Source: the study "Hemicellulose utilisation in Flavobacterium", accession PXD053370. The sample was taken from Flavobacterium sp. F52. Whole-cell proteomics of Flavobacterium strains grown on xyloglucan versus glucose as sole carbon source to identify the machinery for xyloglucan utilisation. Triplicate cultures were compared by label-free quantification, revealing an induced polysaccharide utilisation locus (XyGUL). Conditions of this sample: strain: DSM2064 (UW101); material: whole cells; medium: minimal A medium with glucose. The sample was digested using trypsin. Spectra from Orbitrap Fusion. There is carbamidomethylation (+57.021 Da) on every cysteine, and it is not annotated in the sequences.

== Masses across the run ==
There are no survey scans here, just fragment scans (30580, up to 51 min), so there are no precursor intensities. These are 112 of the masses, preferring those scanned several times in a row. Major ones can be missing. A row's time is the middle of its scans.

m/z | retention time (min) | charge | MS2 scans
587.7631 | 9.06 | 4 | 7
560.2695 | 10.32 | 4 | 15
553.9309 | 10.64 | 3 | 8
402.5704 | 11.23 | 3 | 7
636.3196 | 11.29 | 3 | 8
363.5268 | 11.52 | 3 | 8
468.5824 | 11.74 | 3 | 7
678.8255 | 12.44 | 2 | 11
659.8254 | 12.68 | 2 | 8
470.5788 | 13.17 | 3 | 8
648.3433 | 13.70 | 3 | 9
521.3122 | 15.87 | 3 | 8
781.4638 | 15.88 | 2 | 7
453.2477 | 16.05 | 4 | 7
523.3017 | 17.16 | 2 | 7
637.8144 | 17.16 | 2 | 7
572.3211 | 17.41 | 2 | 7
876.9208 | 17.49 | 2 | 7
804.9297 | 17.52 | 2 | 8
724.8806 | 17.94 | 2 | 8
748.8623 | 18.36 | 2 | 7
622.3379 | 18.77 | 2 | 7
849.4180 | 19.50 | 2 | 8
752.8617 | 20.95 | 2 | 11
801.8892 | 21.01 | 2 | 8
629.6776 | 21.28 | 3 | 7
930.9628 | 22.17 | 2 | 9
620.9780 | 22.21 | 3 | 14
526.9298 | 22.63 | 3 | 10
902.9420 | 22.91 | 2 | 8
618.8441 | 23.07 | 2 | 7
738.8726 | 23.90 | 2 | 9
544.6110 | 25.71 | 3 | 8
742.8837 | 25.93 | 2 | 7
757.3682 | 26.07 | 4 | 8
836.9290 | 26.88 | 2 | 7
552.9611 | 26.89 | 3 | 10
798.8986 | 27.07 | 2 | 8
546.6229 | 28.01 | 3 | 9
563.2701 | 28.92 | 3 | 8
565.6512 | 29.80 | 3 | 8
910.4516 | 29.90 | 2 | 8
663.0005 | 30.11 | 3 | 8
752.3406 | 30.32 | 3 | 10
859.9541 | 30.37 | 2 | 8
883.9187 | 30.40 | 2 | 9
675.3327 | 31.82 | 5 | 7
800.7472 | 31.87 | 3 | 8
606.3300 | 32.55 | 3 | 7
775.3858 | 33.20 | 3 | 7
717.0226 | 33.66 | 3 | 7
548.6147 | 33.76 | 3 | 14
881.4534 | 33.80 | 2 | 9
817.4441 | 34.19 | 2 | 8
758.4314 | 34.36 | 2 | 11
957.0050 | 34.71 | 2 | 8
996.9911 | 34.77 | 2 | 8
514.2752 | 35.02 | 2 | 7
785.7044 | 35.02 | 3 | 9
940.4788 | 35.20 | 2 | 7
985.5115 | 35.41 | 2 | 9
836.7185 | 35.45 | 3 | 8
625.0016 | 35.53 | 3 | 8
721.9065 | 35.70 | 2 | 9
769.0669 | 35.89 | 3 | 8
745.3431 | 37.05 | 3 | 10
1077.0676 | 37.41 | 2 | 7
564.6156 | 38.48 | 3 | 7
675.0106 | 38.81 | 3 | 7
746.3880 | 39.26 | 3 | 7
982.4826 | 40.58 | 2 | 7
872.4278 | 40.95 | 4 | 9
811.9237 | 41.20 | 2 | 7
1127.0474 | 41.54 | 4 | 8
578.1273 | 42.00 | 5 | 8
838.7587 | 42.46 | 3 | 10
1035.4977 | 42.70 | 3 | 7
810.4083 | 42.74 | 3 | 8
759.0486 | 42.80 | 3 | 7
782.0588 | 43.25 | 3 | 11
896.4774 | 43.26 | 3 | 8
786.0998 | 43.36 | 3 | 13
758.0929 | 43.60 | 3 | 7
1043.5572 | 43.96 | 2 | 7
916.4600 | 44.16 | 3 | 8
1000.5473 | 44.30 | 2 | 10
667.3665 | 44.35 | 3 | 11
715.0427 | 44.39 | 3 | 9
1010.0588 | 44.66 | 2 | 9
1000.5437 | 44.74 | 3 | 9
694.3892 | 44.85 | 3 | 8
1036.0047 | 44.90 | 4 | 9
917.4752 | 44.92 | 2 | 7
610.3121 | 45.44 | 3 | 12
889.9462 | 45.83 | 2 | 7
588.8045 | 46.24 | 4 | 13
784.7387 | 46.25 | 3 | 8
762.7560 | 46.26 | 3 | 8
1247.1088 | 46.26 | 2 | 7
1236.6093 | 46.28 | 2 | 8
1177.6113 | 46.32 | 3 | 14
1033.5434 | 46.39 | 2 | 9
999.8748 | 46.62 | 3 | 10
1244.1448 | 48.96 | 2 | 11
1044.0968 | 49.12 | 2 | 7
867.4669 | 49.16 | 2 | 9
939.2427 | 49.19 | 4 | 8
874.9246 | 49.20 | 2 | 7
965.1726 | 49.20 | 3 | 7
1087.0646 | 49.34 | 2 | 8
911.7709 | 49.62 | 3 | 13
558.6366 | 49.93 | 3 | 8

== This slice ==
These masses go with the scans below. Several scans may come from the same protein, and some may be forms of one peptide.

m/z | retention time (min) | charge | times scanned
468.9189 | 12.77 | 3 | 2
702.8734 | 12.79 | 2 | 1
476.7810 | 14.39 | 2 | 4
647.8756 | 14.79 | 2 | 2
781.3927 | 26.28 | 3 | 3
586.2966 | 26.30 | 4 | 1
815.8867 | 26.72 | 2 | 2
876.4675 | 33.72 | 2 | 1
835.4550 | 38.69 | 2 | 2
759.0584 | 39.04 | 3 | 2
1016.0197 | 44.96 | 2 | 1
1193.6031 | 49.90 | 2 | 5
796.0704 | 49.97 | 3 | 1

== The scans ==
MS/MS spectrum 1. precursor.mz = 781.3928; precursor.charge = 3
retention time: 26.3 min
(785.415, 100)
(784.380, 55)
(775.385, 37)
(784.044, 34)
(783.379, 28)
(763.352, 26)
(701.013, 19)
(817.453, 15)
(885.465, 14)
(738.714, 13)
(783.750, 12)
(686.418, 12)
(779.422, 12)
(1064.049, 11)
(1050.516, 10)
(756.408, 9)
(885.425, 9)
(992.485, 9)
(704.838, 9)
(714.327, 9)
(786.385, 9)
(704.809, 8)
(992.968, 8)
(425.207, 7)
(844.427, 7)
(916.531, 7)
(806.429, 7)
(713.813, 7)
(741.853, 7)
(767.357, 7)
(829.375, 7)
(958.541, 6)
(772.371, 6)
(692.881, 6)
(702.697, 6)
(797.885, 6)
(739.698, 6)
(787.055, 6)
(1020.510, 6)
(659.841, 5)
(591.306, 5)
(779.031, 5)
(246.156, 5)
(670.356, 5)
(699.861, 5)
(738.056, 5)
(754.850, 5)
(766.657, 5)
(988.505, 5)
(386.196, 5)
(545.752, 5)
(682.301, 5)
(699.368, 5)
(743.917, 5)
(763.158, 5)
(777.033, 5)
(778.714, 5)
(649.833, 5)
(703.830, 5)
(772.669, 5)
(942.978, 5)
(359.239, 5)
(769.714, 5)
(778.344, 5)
Fragment ions:
y2 246.156
y3 359.239
y6 686.418
b12-H2O^2 704.809
b12^2 713.813
b13-NH3^2 754.850
b13^2 763.352
precursor-H2O^3 775.385
y7 817.453
b15^2 885.425
y8 916.531
b17^2 992.485
y18^2 1050.516
Candidate sequences:
1. ELSEDKKENSEHVMLVDLAR (fairly high, 90%)
Source protein: Anthranilate synthase component 1 (trpE, A0AAC9D3G3, Flavobacterium anhuiense)

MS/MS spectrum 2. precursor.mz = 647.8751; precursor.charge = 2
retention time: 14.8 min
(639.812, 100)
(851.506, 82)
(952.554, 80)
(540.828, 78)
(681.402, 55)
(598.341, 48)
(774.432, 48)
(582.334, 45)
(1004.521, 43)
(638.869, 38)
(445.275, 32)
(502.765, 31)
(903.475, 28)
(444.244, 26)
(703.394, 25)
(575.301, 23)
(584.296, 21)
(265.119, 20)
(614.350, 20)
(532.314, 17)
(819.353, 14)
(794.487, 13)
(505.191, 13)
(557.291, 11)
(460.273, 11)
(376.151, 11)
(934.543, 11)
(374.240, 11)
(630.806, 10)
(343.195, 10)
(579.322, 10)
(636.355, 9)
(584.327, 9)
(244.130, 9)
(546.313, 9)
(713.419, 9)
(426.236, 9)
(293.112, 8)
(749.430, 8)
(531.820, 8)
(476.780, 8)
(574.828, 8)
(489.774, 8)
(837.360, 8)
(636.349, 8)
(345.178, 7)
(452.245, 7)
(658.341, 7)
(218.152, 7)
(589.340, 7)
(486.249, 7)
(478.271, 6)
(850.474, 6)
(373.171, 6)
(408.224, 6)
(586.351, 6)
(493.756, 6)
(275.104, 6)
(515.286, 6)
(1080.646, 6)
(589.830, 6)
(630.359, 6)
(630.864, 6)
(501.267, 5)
Fragment ions:
int DK 244.130
b3 343.195
int DKT 345.178
y4 374.240
b4-H2O 426.236
b4 444.244
y5 445.275
y10^2 476.780
b10^2 489.774
b5 501.267
y11-H2O^2 531.820
y11-NH3^2 532.314
y11^2 540.828
b11^2 546.313
b12^2 574.828
y6 582.334
a6 586.351
y12-H2O^2 589.340
y12-NH3^2 589.830
y12^2 598.341
b6 614.350
precursor-H2O^2 638.869
y7 681.402
b7 713.419
y8 794.487
b8 850.474
y9 851.506
y10-H2O 934.543
y10 952.554
y11 1080.646
Candidate sequences:
1. VDKTGIVHAGIGK (high, 99%)
Source protein: Large ribosomal subunit protein uL1 (rplA, A0A1G5K826, Flavobacterium anhuiense)
Probable co-eluting peptide: EYTEAKDLEAK [z=2] - b2 293.112, y4 460.273, y5 575.301, y6 703.394, y7 774.432, b7 837.360, y8 903.475, y9 1004.521

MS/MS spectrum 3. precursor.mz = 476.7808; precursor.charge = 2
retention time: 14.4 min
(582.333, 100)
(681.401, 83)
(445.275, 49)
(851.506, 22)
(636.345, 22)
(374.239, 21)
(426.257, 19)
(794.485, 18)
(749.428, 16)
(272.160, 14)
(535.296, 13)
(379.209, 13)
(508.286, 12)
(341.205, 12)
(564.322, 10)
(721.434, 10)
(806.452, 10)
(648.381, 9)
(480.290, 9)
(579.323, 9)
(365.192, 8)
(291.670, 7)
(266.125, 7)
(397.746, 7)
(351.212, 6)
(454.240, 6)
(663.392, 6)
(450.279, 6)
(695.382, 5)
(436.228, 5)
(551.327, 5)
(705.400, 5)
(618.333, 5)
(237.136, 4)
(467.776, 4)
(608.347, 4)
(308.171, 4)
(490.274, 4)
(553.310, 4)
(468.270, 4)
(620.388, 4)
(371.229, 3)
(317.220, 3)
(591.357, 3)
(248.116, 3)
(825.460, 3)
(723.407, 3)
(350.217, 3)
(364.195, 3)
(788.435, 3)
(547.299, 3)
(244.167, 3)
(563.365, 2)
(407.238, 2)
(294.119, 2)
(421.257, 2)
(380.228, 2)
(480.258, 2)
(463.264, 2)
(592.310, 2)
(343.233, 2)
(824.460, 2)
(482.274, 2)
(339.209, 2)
Against scan 2, the neutral mass is about 342.19 Da lighter. Shared peaks include that scan's y4, y5, y6, y7, y8 and y9. Shifted by that mass: that scan's b6 to 272.160 (b3 here), b7 to 371.229 (b4 here), b8 to 508.286 (b5 here).
Fragment ions:
int VH 237.136
a3 244.167
int HAG 266.125
b3 272.160
y6^2 291.670
int VHA 308.171
y3 317.220
y7^2 341.205
a4 343.233
int IVH 350.217
int VHAG 365.192
b4 371.229
y4 374.239
int HAGI 379.209
y8^2 397.746
int GIVH 407.238
int IVHA 421.257
y9^2 426.257
y5 445.275
precursor-H2O^2 467.776
precursor-NH3^2 468.270
a5 480.290
b5-H2O 490.274
b5 508.286
a6 551.327
b6 579.323
y6 582.333
a7 608.347
b7-H2O 618.333
b7 636.345
y7 681.401
a8 721.434
b8 749.428
b9-H2O 788.435
y8 794.485
b9 806.452
y9 851.506
Candidate sequences:
1. TGIVHAGIGK (high, 99%)
Source protein: Large ribosomal subunit protein uL1 (rplA, A0A1G5K826, Flavobacterium anhuiense)

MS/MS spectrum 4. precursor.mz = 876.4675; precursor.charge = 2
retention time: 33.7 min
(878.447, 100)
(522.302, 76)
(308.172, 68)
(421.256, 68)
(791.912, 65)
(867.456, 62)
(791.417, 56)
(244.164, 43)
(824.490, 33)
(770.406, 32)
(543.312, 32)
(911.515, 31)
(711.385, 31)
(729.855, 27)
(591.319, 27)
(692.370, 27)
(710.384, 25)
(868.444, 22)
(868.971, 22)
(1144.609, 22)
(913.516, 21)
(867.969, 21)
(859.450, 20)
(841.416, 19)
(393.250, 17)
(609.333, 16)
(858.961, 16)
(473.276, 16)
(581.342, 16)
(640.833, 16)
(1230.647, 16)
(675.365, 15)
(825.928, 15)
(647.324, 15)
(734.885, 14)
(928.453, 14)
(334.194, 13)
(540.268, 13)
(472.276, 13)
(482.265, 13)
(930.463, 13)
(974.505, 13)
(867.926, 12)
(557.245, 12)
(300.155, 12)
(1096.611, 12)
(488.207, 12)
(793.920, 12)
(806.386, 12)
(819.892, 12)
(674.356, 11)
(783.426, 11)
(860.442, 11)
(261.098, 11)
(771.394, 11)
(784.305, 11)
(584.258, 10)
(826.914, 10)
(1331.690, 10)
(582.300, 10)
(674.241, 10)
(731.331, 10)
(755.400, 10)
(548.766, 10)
Fragment ions:
y2 244.164
int ALD 300.155
b3 308.172
b4 421.256
y4 472.276
b5 522.302
y5 543.312
b11^2 548.766
a6 581.342
b6-H2O 591.319
b6 609.333
b13^2 640.833
b7-H2O 692.370
b7 710.384
y15^2 791.417
y15^2+i 791.912
y8 824.490
b8 841.416
precursor-H2O^2 867.456
precursor-NH3^2 867.969
y9 911.515
b9 928.453
y12 1230.647
y13 1331.690
Candidate sequences:
1. GIHLTSTMSPAIALDPK (high, 99%)
Source protein: Large ribosomal subunit protein uL1 (rplA, A0A1G5K826, Flavobacterium anhuiense)

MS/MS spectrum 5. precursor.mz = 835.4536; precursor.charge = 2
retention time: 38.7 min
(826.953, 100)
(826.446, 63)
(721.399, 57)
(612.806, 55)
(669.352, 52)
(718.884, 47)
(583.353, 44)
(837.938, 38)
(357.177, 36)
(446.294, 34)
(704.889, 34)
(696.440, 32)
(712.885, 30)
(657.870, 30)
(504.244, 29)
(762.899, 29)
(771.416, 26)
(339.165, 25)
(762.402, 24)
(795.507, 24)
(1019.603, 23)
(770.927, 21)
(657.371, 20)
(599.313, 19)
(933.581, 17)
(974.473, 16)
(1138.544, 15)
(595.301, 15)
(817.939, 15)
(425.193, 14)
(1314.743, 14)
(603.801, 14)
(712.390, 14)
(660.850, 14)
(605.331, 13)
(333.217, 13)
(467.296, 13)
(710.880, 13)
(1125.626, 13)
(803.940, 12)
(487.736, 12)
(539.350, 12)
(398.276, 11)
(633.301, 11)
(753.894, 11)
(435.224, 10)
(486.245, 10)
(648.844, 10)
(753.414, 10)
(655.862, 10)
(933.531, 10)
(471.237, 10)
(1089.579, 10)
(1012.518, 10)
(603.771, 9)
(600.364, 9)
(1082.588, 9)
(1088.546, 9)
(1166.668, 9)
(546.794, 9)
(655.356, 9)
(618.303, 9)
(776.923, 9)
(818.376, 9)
Fragment ions:
y3 333.217
b3-H2O 339.165
b3 357.177
y4 446.294
int FSHV 471.237
b8^2 487.736
b4 504.244
y5 583.353
b10-H2O^2 603.801
b10^2 612.806
b5-H2O 633.301
y11^2 657.371
y11^2+i 657.870
b11^2 669.352
y6 696.440
y12-H2O^2 712.390
y12-NH3^2 712.885
b12^2 718.884
y12^2 721.399
b13-NH3^2 753.894
b13^2 762.402
b13^2+i 762.899
y13^2 770.927
y7 795.507
precursor-H2O^2 826.446
precursor-NH3^2 826.953
b8 974.473
y9 1019.603
y10 1166.668
Candidate sequences:
1. EVQFFSHVIHLVSK (high, 99%)
Source protein: Anthranilate synthase component 1 (trpE, A0AAC9D3G3, Flavobacterium anhuiense)

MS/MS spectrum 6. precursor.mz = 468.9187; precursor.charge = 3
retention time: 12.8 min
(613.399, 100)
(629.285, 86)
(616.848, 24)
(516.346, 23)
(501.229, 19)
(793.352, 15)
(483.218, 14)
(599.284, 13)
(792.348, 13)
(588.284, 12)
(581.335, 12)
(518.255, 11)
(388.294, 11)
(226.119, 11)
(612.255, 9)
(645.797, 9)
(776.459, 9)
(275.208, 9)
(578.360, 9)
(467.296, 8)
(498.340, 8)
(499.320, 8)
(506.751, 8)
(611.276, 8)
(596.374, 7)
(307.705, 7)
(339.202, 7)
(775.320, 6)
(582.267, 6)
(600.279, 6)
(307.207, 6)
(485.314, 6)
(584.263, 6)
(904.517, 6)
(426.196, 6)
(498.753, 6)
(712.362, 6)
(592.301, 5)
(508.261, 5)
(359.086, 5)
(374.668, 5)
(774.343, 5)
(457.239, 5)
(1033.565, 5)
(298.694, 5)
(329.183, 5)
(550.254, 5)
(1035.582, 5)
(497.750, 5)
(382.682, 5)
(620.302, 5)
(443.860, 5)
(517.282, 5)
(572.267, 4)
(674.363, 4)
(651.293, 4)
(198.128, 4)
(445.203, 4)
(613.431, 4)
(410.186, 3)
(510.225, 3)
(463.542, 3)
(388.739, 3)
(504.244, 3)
Fragment ions:
int PQ 226.119
y2 275.208
y5-NH3^2 298.694
y5^2 307.207
int PQI 339.202
y3 388.294
y6^2 388.739
b8^2 445.203
int AKEQ 457.239
int PQIK 467.296
b5-H2O 483.218
y4-H2O 498.340
y4-NH3 499.320
b5 501.229
y4 516.346
y8^2 517.282
y9^2 581.335
y5-NH3 596.374
b6-H2O 611.276
b6-NH3 612.255
y5 613.399
y10^2 616.848
b6 629.285
y11^2 674.363
b7-H2O 774.343
b7-NH3 775.320
y6 776.459
b7 792.348
y7 904.517
y8 1033.565
Candidate sequences:
1. GDAKEQYPQIKK (high, 99%)

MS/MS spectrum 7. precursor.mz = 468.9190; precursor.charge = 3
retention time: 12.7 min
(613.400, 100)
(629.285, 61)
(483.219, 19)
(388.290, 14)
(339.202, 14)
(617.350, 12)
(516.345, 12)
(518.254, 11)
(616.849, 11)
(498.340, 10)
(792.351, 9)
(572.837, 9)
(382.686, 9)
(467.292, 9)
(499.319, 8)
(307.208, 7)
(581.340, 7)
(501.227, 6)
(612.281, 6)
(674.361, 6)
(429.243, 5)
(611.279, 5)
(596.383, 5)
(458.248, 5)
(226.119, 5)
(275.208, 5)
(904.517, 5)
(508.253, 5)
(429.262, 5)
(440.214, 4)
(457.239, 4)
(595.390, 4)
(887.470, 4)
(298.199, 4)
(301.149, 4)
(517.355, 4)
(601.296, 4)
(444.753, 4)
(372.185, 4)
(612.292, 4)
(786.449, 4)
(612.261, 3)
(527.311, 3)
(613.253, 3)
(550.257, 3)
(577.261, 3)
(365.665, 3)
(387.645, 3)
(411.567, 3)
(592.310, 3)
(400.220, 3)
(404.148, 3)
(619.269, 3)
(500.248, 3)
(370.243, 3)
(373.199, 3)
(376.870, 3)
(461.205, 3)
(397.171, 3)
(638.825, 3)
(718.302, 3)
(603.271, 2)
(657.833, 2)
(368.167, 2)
The same precursor as scan 6 and at about the same time. The peaks in common include scan 6's y3, y4, y5, y5^2, y7, y9^2, y10^2 and y11^2.
Fragment ions:
int PQ 226.119
y2 275.208
y5^2 307.208
int PQI 339.202
int QIK 370.243
b4 372.185
y3 388.290
y10^3 411.567
int AKEQ 457.239
int PQIK 467.292
b5-H2O 483.219
y4-H2O 498.340
y4-NH3 499.319
b5 501.227
y4 516.345
y9^2 581.340
y5-NH3 596.383
b6-H2O 611.279
b6-NH3 612.261
y5 613.400
y10^2 616.849
y10^2+i 617.350
b6 629.285
y11^2 674.361
b7 792.351
y7 904.517
Candidate sequences:
1. GDAKEQYPQIKK (high, 99%)

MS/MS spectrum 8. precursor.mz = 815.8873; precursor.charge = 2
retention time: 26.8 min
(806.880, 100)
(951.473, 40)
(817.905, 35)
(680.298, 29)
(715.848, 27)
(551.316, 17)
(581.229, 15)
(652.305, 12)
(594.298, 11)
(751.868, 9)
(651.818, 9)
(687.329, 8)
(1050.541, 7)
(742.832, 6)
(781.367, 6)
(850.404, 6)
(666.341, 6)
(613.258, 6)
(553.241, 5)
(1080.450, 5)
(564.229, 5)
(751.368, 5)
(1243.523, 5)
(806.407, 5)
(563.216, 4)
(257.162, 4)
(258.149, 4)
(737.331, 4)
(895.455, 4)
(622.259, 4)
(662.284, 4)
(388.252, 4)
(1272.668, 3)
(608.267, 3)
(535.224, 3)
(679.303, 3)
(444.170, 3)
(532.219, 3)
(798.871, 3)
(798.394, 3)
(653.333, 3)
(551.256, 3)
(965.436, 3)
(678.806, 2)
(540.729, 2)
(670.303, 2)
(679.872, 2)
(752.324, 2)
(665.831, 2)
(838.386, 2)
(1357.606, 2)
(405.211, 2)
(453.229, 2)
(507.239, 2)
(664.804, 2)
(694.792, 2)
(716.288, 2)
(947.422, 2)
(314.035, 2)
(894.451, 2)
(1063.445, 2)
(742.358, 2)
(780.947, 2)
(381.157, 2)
Fragment ions:
y2-H2O 257.162
y2-NH3 258.149
y3 388.252
int YLQ 405.211
b5 444.170
b11^2 540.729
y4 551.316
b6-H2O 563.216
b6 581.229
y10^2 594.298
b12-H2O^2 613.258
b12^2 622.259
y11^2 651.818
a7 652.305
b7-H2O 662.284
y5 666.341
b13^2 678.806
b13^2+i 679.303
b7 680.298
y12^2 687.329
y13^2 715.848
b8 737.331
y14-H2O^2 742.358
b14^2 742.832
y14^2 751.368
y6 781.367
precursor-H2O^2 806.880
b9 850.404
y7 894.451
b10-H2O 947.422
y8 951.473
b10 965.436
y9 1050.541
b11 1080.450
b12 1243.523
Candidate sequences:
1. EAGADHVGLDDYLQK (high, 99%)
Source protein: Large ribosomal subunit protein uL1 (rplA, A0A1G5K826, Flavobacterium anhuiense)

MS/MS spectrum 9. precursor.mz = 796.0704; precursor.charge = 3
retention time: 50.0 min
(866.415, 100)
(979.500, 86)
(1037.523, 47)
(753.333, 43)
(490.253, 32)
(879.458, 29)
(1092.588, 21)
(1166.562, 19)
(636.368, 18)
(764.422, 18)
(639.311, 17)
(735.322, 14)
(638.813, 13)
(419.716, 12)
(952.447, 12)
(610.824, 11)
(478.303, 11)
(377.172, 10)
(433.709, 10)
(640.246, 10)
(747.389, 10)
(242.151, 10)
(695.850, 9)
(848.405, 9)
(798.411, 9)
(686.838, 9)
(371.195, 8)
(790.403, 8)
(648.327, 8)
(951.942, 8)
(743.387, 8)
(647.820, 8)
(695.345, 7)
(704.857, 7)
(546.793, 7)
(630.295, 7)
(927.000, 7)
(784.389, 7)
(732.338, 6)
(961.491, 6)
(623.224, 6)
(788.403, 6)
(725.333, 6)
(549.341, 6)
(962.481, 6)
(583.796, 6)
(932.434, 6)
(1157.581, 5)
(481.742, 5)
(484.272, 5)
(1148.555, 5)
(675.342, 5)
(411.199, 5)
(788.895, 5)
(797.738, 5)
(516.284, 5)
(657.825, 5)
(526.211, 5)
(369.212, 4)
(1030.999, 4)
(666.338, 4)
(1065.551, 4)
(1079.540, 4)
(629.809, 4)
Fragment ions:
int LQ 242.151
b7^2 377.172
b8^2 433.709
y4 478.303
b9-NH3^2 481.742
int ILQE 484.272
b9^2 490.253
b5 526.211
b10^2 546.793
y5 549.341
y11^2 583.796
b11^2 610.824
b6-NH3 623.224
y6 636.368
y12-H2O^2 638.813
y12-NH3^2 639.311
b6 640.246
y12^2 647.820
y12^2+i 648.327
b12-H2O^2 666.338
b12^2 675.342
b13-NH3^2 695.345
y13-NH3^2 695.850
a7 725.333
b7-H2O 735.322
y7-NH3 747.389
b7 753.333
y7 764.422
precursor-NH3^3 790.403
b8-H2O 848.405
b8 866.415
y8 879.458
b9-H2O 961.491
b9-NH3 962.481
b9 979.500
y10 1037.523
b10 1092.588
y11-H2O 1148.555
y11 1166.562
Candidate sequences:
1. EAMGHNLIILQEGTDQSAFALK (high, 99%)

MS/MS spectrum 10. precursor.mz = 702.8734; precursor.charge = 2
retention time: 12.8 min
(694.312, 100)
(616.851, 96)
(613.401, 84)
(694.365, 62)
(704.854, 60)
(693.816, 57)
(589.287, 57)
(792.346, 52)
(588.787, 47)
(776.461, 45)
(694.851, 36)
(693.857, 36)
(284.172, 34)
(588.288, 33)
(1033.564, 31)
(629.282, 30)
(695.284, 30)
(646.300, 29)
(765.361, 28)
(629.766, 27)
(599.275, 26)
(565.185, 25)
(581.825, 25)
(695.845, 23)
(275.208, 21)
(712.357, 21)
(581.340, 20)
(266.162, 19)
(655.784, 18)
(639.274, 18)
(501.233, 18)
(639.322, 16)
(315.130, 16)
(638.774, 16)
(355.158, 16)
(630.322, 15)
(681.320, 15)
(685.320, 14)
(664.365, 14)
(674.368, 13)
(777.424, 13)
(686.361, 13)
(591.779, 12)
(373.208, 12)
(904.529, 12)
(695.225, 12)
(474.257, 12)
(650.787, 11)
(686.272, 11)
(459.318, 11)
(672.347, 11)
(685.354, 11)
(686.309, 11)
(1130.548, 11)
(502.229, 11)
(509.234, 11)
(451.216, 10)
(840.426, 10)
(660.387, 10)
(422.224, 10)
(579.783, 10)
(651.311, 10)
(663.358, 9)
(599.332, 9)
Same neutral mass as scan 6, in a different charge state and at about the same time. The peaks in common include scan 6's y2, y5, y6, y7, y8, y9^2, y10^2 and y11^2.
Fragment ions:
y2 275.208
b4-NH3 355.158
b5 501.233
b9^2 509.234
y9^2 581.340
y5 613.401
y10^2 616.851
b6 629.282
y11^2 674.368
precursor-NH3^2 694.365
y6 776.461
b7 792.346
y7 904.529
y8 1033.564
b10 1130.548
Candidate sequences:
1. GDAKEQYPQIKK (high, 99%)

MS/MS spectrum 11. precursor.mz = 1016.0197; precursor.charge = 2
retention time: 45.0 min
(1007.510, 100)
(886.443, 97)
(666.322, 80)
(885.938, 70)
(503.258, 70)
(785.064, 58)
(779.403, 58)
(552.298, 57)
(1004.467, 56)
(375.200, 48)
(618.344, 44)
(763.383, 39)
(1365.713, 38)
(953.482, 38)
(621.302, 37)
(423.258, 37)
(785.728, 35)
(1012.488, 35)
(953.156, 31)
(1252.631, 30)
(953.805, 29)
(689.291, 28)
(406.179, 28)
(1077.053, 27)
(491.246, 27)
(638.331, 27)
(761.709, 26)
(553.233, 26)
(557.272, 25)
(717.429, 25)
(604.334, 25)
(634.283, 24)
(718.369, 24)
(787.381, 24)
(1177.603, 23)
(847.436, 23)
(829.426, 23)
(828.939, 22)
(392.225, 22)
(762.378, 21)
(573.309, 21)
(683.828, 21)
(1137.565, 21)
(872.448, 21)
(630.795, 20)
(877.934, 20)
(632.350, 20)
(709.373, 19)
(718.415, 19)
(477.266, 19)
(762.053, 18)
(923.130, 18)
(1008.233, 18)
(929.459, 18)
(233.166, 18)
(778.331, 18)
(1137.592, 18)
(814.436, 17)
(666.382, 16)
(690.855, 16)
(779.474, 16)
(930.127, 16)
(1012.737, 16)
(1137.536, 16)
Fragment ions:
a2 233.166
b3 375.200
y3 423.258
b4 503.258
y4 552.298
b5 666.322
b6-NH3 762.378
b6 779.403
y14^2 885.938
y14^2+i 886.443
precursor-NH3^2 1007.510
y9 1137.592
y10 1252.631
y11 1365.713
Candidate sequences:
1. FINQYLDTEELLEYLK (high, 99%)

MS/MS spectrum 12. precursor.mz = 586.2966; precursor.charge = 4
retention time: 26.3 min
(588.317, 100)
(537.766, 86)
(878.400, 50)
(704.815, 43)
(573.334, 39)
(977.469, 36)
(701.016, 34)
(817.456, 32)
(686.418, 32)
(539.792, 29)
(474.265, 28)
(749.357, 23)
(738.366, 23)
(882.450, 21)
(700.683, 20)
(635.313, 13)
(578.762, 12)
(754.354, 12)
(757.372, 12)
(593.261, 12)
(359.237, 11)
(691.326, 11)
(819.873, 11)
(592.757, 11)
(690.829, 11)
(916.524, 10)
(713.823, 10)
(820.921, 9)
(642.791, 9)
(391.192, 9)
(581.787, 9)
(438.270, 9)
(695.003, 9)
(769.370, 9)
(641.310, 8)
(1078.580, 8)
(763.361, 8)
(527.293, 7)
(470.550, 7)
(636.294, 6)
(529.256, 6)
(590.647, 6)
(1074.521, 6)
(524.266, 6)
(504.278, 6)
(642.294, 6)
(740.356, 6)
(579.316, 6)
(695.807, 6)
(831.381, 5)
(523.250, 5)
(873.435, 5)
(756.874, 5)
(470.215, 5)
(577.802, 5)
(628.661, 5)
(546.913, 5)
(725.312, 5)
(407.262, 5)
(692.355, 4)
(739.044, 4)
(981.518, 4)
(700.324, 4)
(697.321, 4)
The same neutral mass as scan 1, in a different charge state and at about the same time. Recurring here: that scan's b12^2, b13^2, y3, y6, y7 and y8.
Fragment ions:
y3 359.237
y4 474.265
y9^2 527.293
y5 573.334
precursor-H2O^4 581.787
y16^3 628.661
b11-H2O^2 636.294
y6 686.418
y12^2 692.355
y18^3 700.683
y18^3+i 701.016
b12-H2O^2 704.815
b12^2 713.823
b13-H2O^2 754.354
y13^2 756.874
b13^2 763.361
y7 817.456
b14-H2O^2 819.873
y14^2 820.921
y8 916.524
Candidate sequences:
1. ELSEDKKENSEHVMLVDLAR (high, 99%)
Source protein: Anthranilate synthase component 1 (trpE, A0AAC9D3G3, Flavobacterium anhuiense)

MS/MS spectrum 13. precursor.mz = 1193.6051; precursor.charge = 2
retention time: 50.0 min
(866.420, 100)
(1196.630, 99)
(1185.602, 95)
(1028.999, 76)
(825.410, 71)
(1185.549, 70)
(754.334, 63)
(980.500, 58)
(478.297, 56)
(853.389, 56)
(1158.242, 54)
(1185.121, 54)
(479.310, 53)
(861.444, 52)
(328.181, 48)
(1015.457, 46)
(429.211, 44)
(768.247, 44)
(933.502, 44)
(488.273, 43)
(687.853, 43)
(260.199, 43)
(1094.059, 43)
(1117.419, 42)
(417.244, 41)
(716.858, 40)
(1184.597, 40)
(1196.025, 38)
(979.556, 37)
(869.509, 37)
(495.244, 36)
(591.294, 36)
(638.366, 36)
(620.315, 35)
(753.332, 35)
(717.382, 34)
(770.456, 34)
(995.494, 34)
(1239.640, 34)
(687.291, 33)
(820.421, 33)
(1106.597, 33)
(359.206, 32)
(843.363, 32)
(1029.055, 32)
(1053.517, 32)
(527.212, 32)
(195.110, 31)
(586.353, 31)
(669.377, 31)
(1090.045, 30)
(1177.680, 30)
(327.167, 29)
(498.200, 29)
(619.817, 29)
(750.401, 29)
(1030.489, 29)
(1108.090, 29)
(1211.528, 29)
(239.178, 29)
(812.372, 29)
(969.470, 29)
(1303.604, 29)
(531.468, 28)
Same neutral mass as scan 9, in a different charge state and at about the same time. Recurring here: that scan's b7, b8 and y4.
Fragment ions:
y2 260.199
y4 478.297
b7 753.332
y8-H2O 861.444
b8 866.420
y9 980.500
precursor-H2O^2 1184.597
Candidate sequences:
1. EAMGHNLIILQEGTDQSAFALK (low, 60%)

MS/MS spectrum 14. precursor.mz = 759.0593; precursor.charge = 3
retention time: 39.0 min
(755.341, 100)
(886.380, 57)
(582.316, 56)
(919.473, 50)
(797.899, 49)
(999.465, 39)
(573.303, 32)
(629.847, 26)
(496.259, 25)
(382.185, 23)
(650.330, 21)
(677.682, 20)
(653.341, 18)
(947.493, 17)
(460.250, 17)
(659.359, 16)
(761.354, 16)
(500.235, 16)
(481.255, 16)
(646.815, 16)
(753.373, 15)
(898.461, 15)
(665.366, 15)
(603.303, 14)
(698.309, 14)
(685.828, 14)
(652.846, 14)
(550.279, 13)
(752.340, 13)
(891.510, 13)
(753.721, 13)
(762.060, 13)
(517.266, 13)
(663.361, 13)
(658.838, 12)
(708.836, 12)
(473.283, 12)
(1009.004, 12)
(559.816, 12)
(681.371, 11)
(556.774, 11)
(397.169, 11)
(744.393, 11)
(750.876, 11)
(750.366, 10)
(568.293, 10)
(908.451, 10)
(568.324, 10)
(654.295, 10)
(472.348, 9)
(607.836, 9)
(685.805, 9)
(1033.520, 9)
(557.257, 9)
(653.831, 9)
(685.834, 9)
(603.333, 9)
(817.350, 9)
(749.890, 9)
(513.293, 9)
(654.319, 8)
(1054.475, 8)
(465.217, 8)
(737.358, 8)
Fragment ions:
b3 382.185
b4 481.255
y4 496.259
y9^2 500.235
b5-H2O 550.279
y10^2 556.774
b5 568.293
b11-H2O^2 573.303
b11^2 582.316
b12-H2O^2 629.847
b6-H2O 663.361
y19^3 677.682
b6 681.371
y6 698.309
precursor-NH3^3 753.373
y7 755.341
y15^2 797.899
y8 886.380
b8 891.510
y18^2 947.493
y9 999.465
Candidate sequences:
1. IMHVSLPIGNTILMGSDSHPR (high, 99%)

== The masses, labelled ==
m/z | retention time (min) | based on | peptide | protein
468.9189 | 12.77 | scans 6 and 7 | GDAKEQYPQIKK | -
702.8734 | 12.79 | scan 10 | GDAKEQYPQIKK | -
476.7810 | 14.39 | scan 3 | TGIVHAGIGK | rplA
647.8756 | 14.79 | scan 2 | VDKTGIVHAGIGK | rplA
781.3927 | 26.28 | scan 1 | ELSEDKKENSEHVMLVDLAR | trpE
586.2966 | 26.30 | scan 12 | ELSEDKKENSEHVMLVDLAR | trpE
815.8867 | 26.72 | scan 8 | EAGADHVGLDDYLQK | rplA
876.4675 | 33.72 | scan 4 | GIHLTSTMSPAIALDPK | rplA
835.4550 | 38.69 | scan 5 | EVQFFSHVIHLVSK | trpE
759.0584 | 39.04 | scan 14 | IMHVSLPIGNTILMGSDSHPR | -
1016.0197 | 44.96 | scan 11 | FINQYLDTEELLEYLK | -
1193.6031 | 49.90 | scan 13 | EAMGHNLIILQEGTDQSAFALK (uncertain) | -
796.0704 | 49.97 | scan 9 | EAMGHNLIILQEGTDQSAFALK | -

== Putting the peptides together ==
- Scans 1, 5 and 12: 2 peptides of Anthranilate synthase component 1 (trpE, A0AAC9D3G3, Flavobacterium anhuiense). These scans cover residues 303-322 and 339-352 of its 466 residues.
- Scans 2, 3, 4 and 8: 4 peptides of Large ribosomal subunit protein uL1 (rplA, A0A1G5K826, Flavobacterium anhuiense). These scans cover residues 89-103, 165-177 and 211-227 of its 229 residues.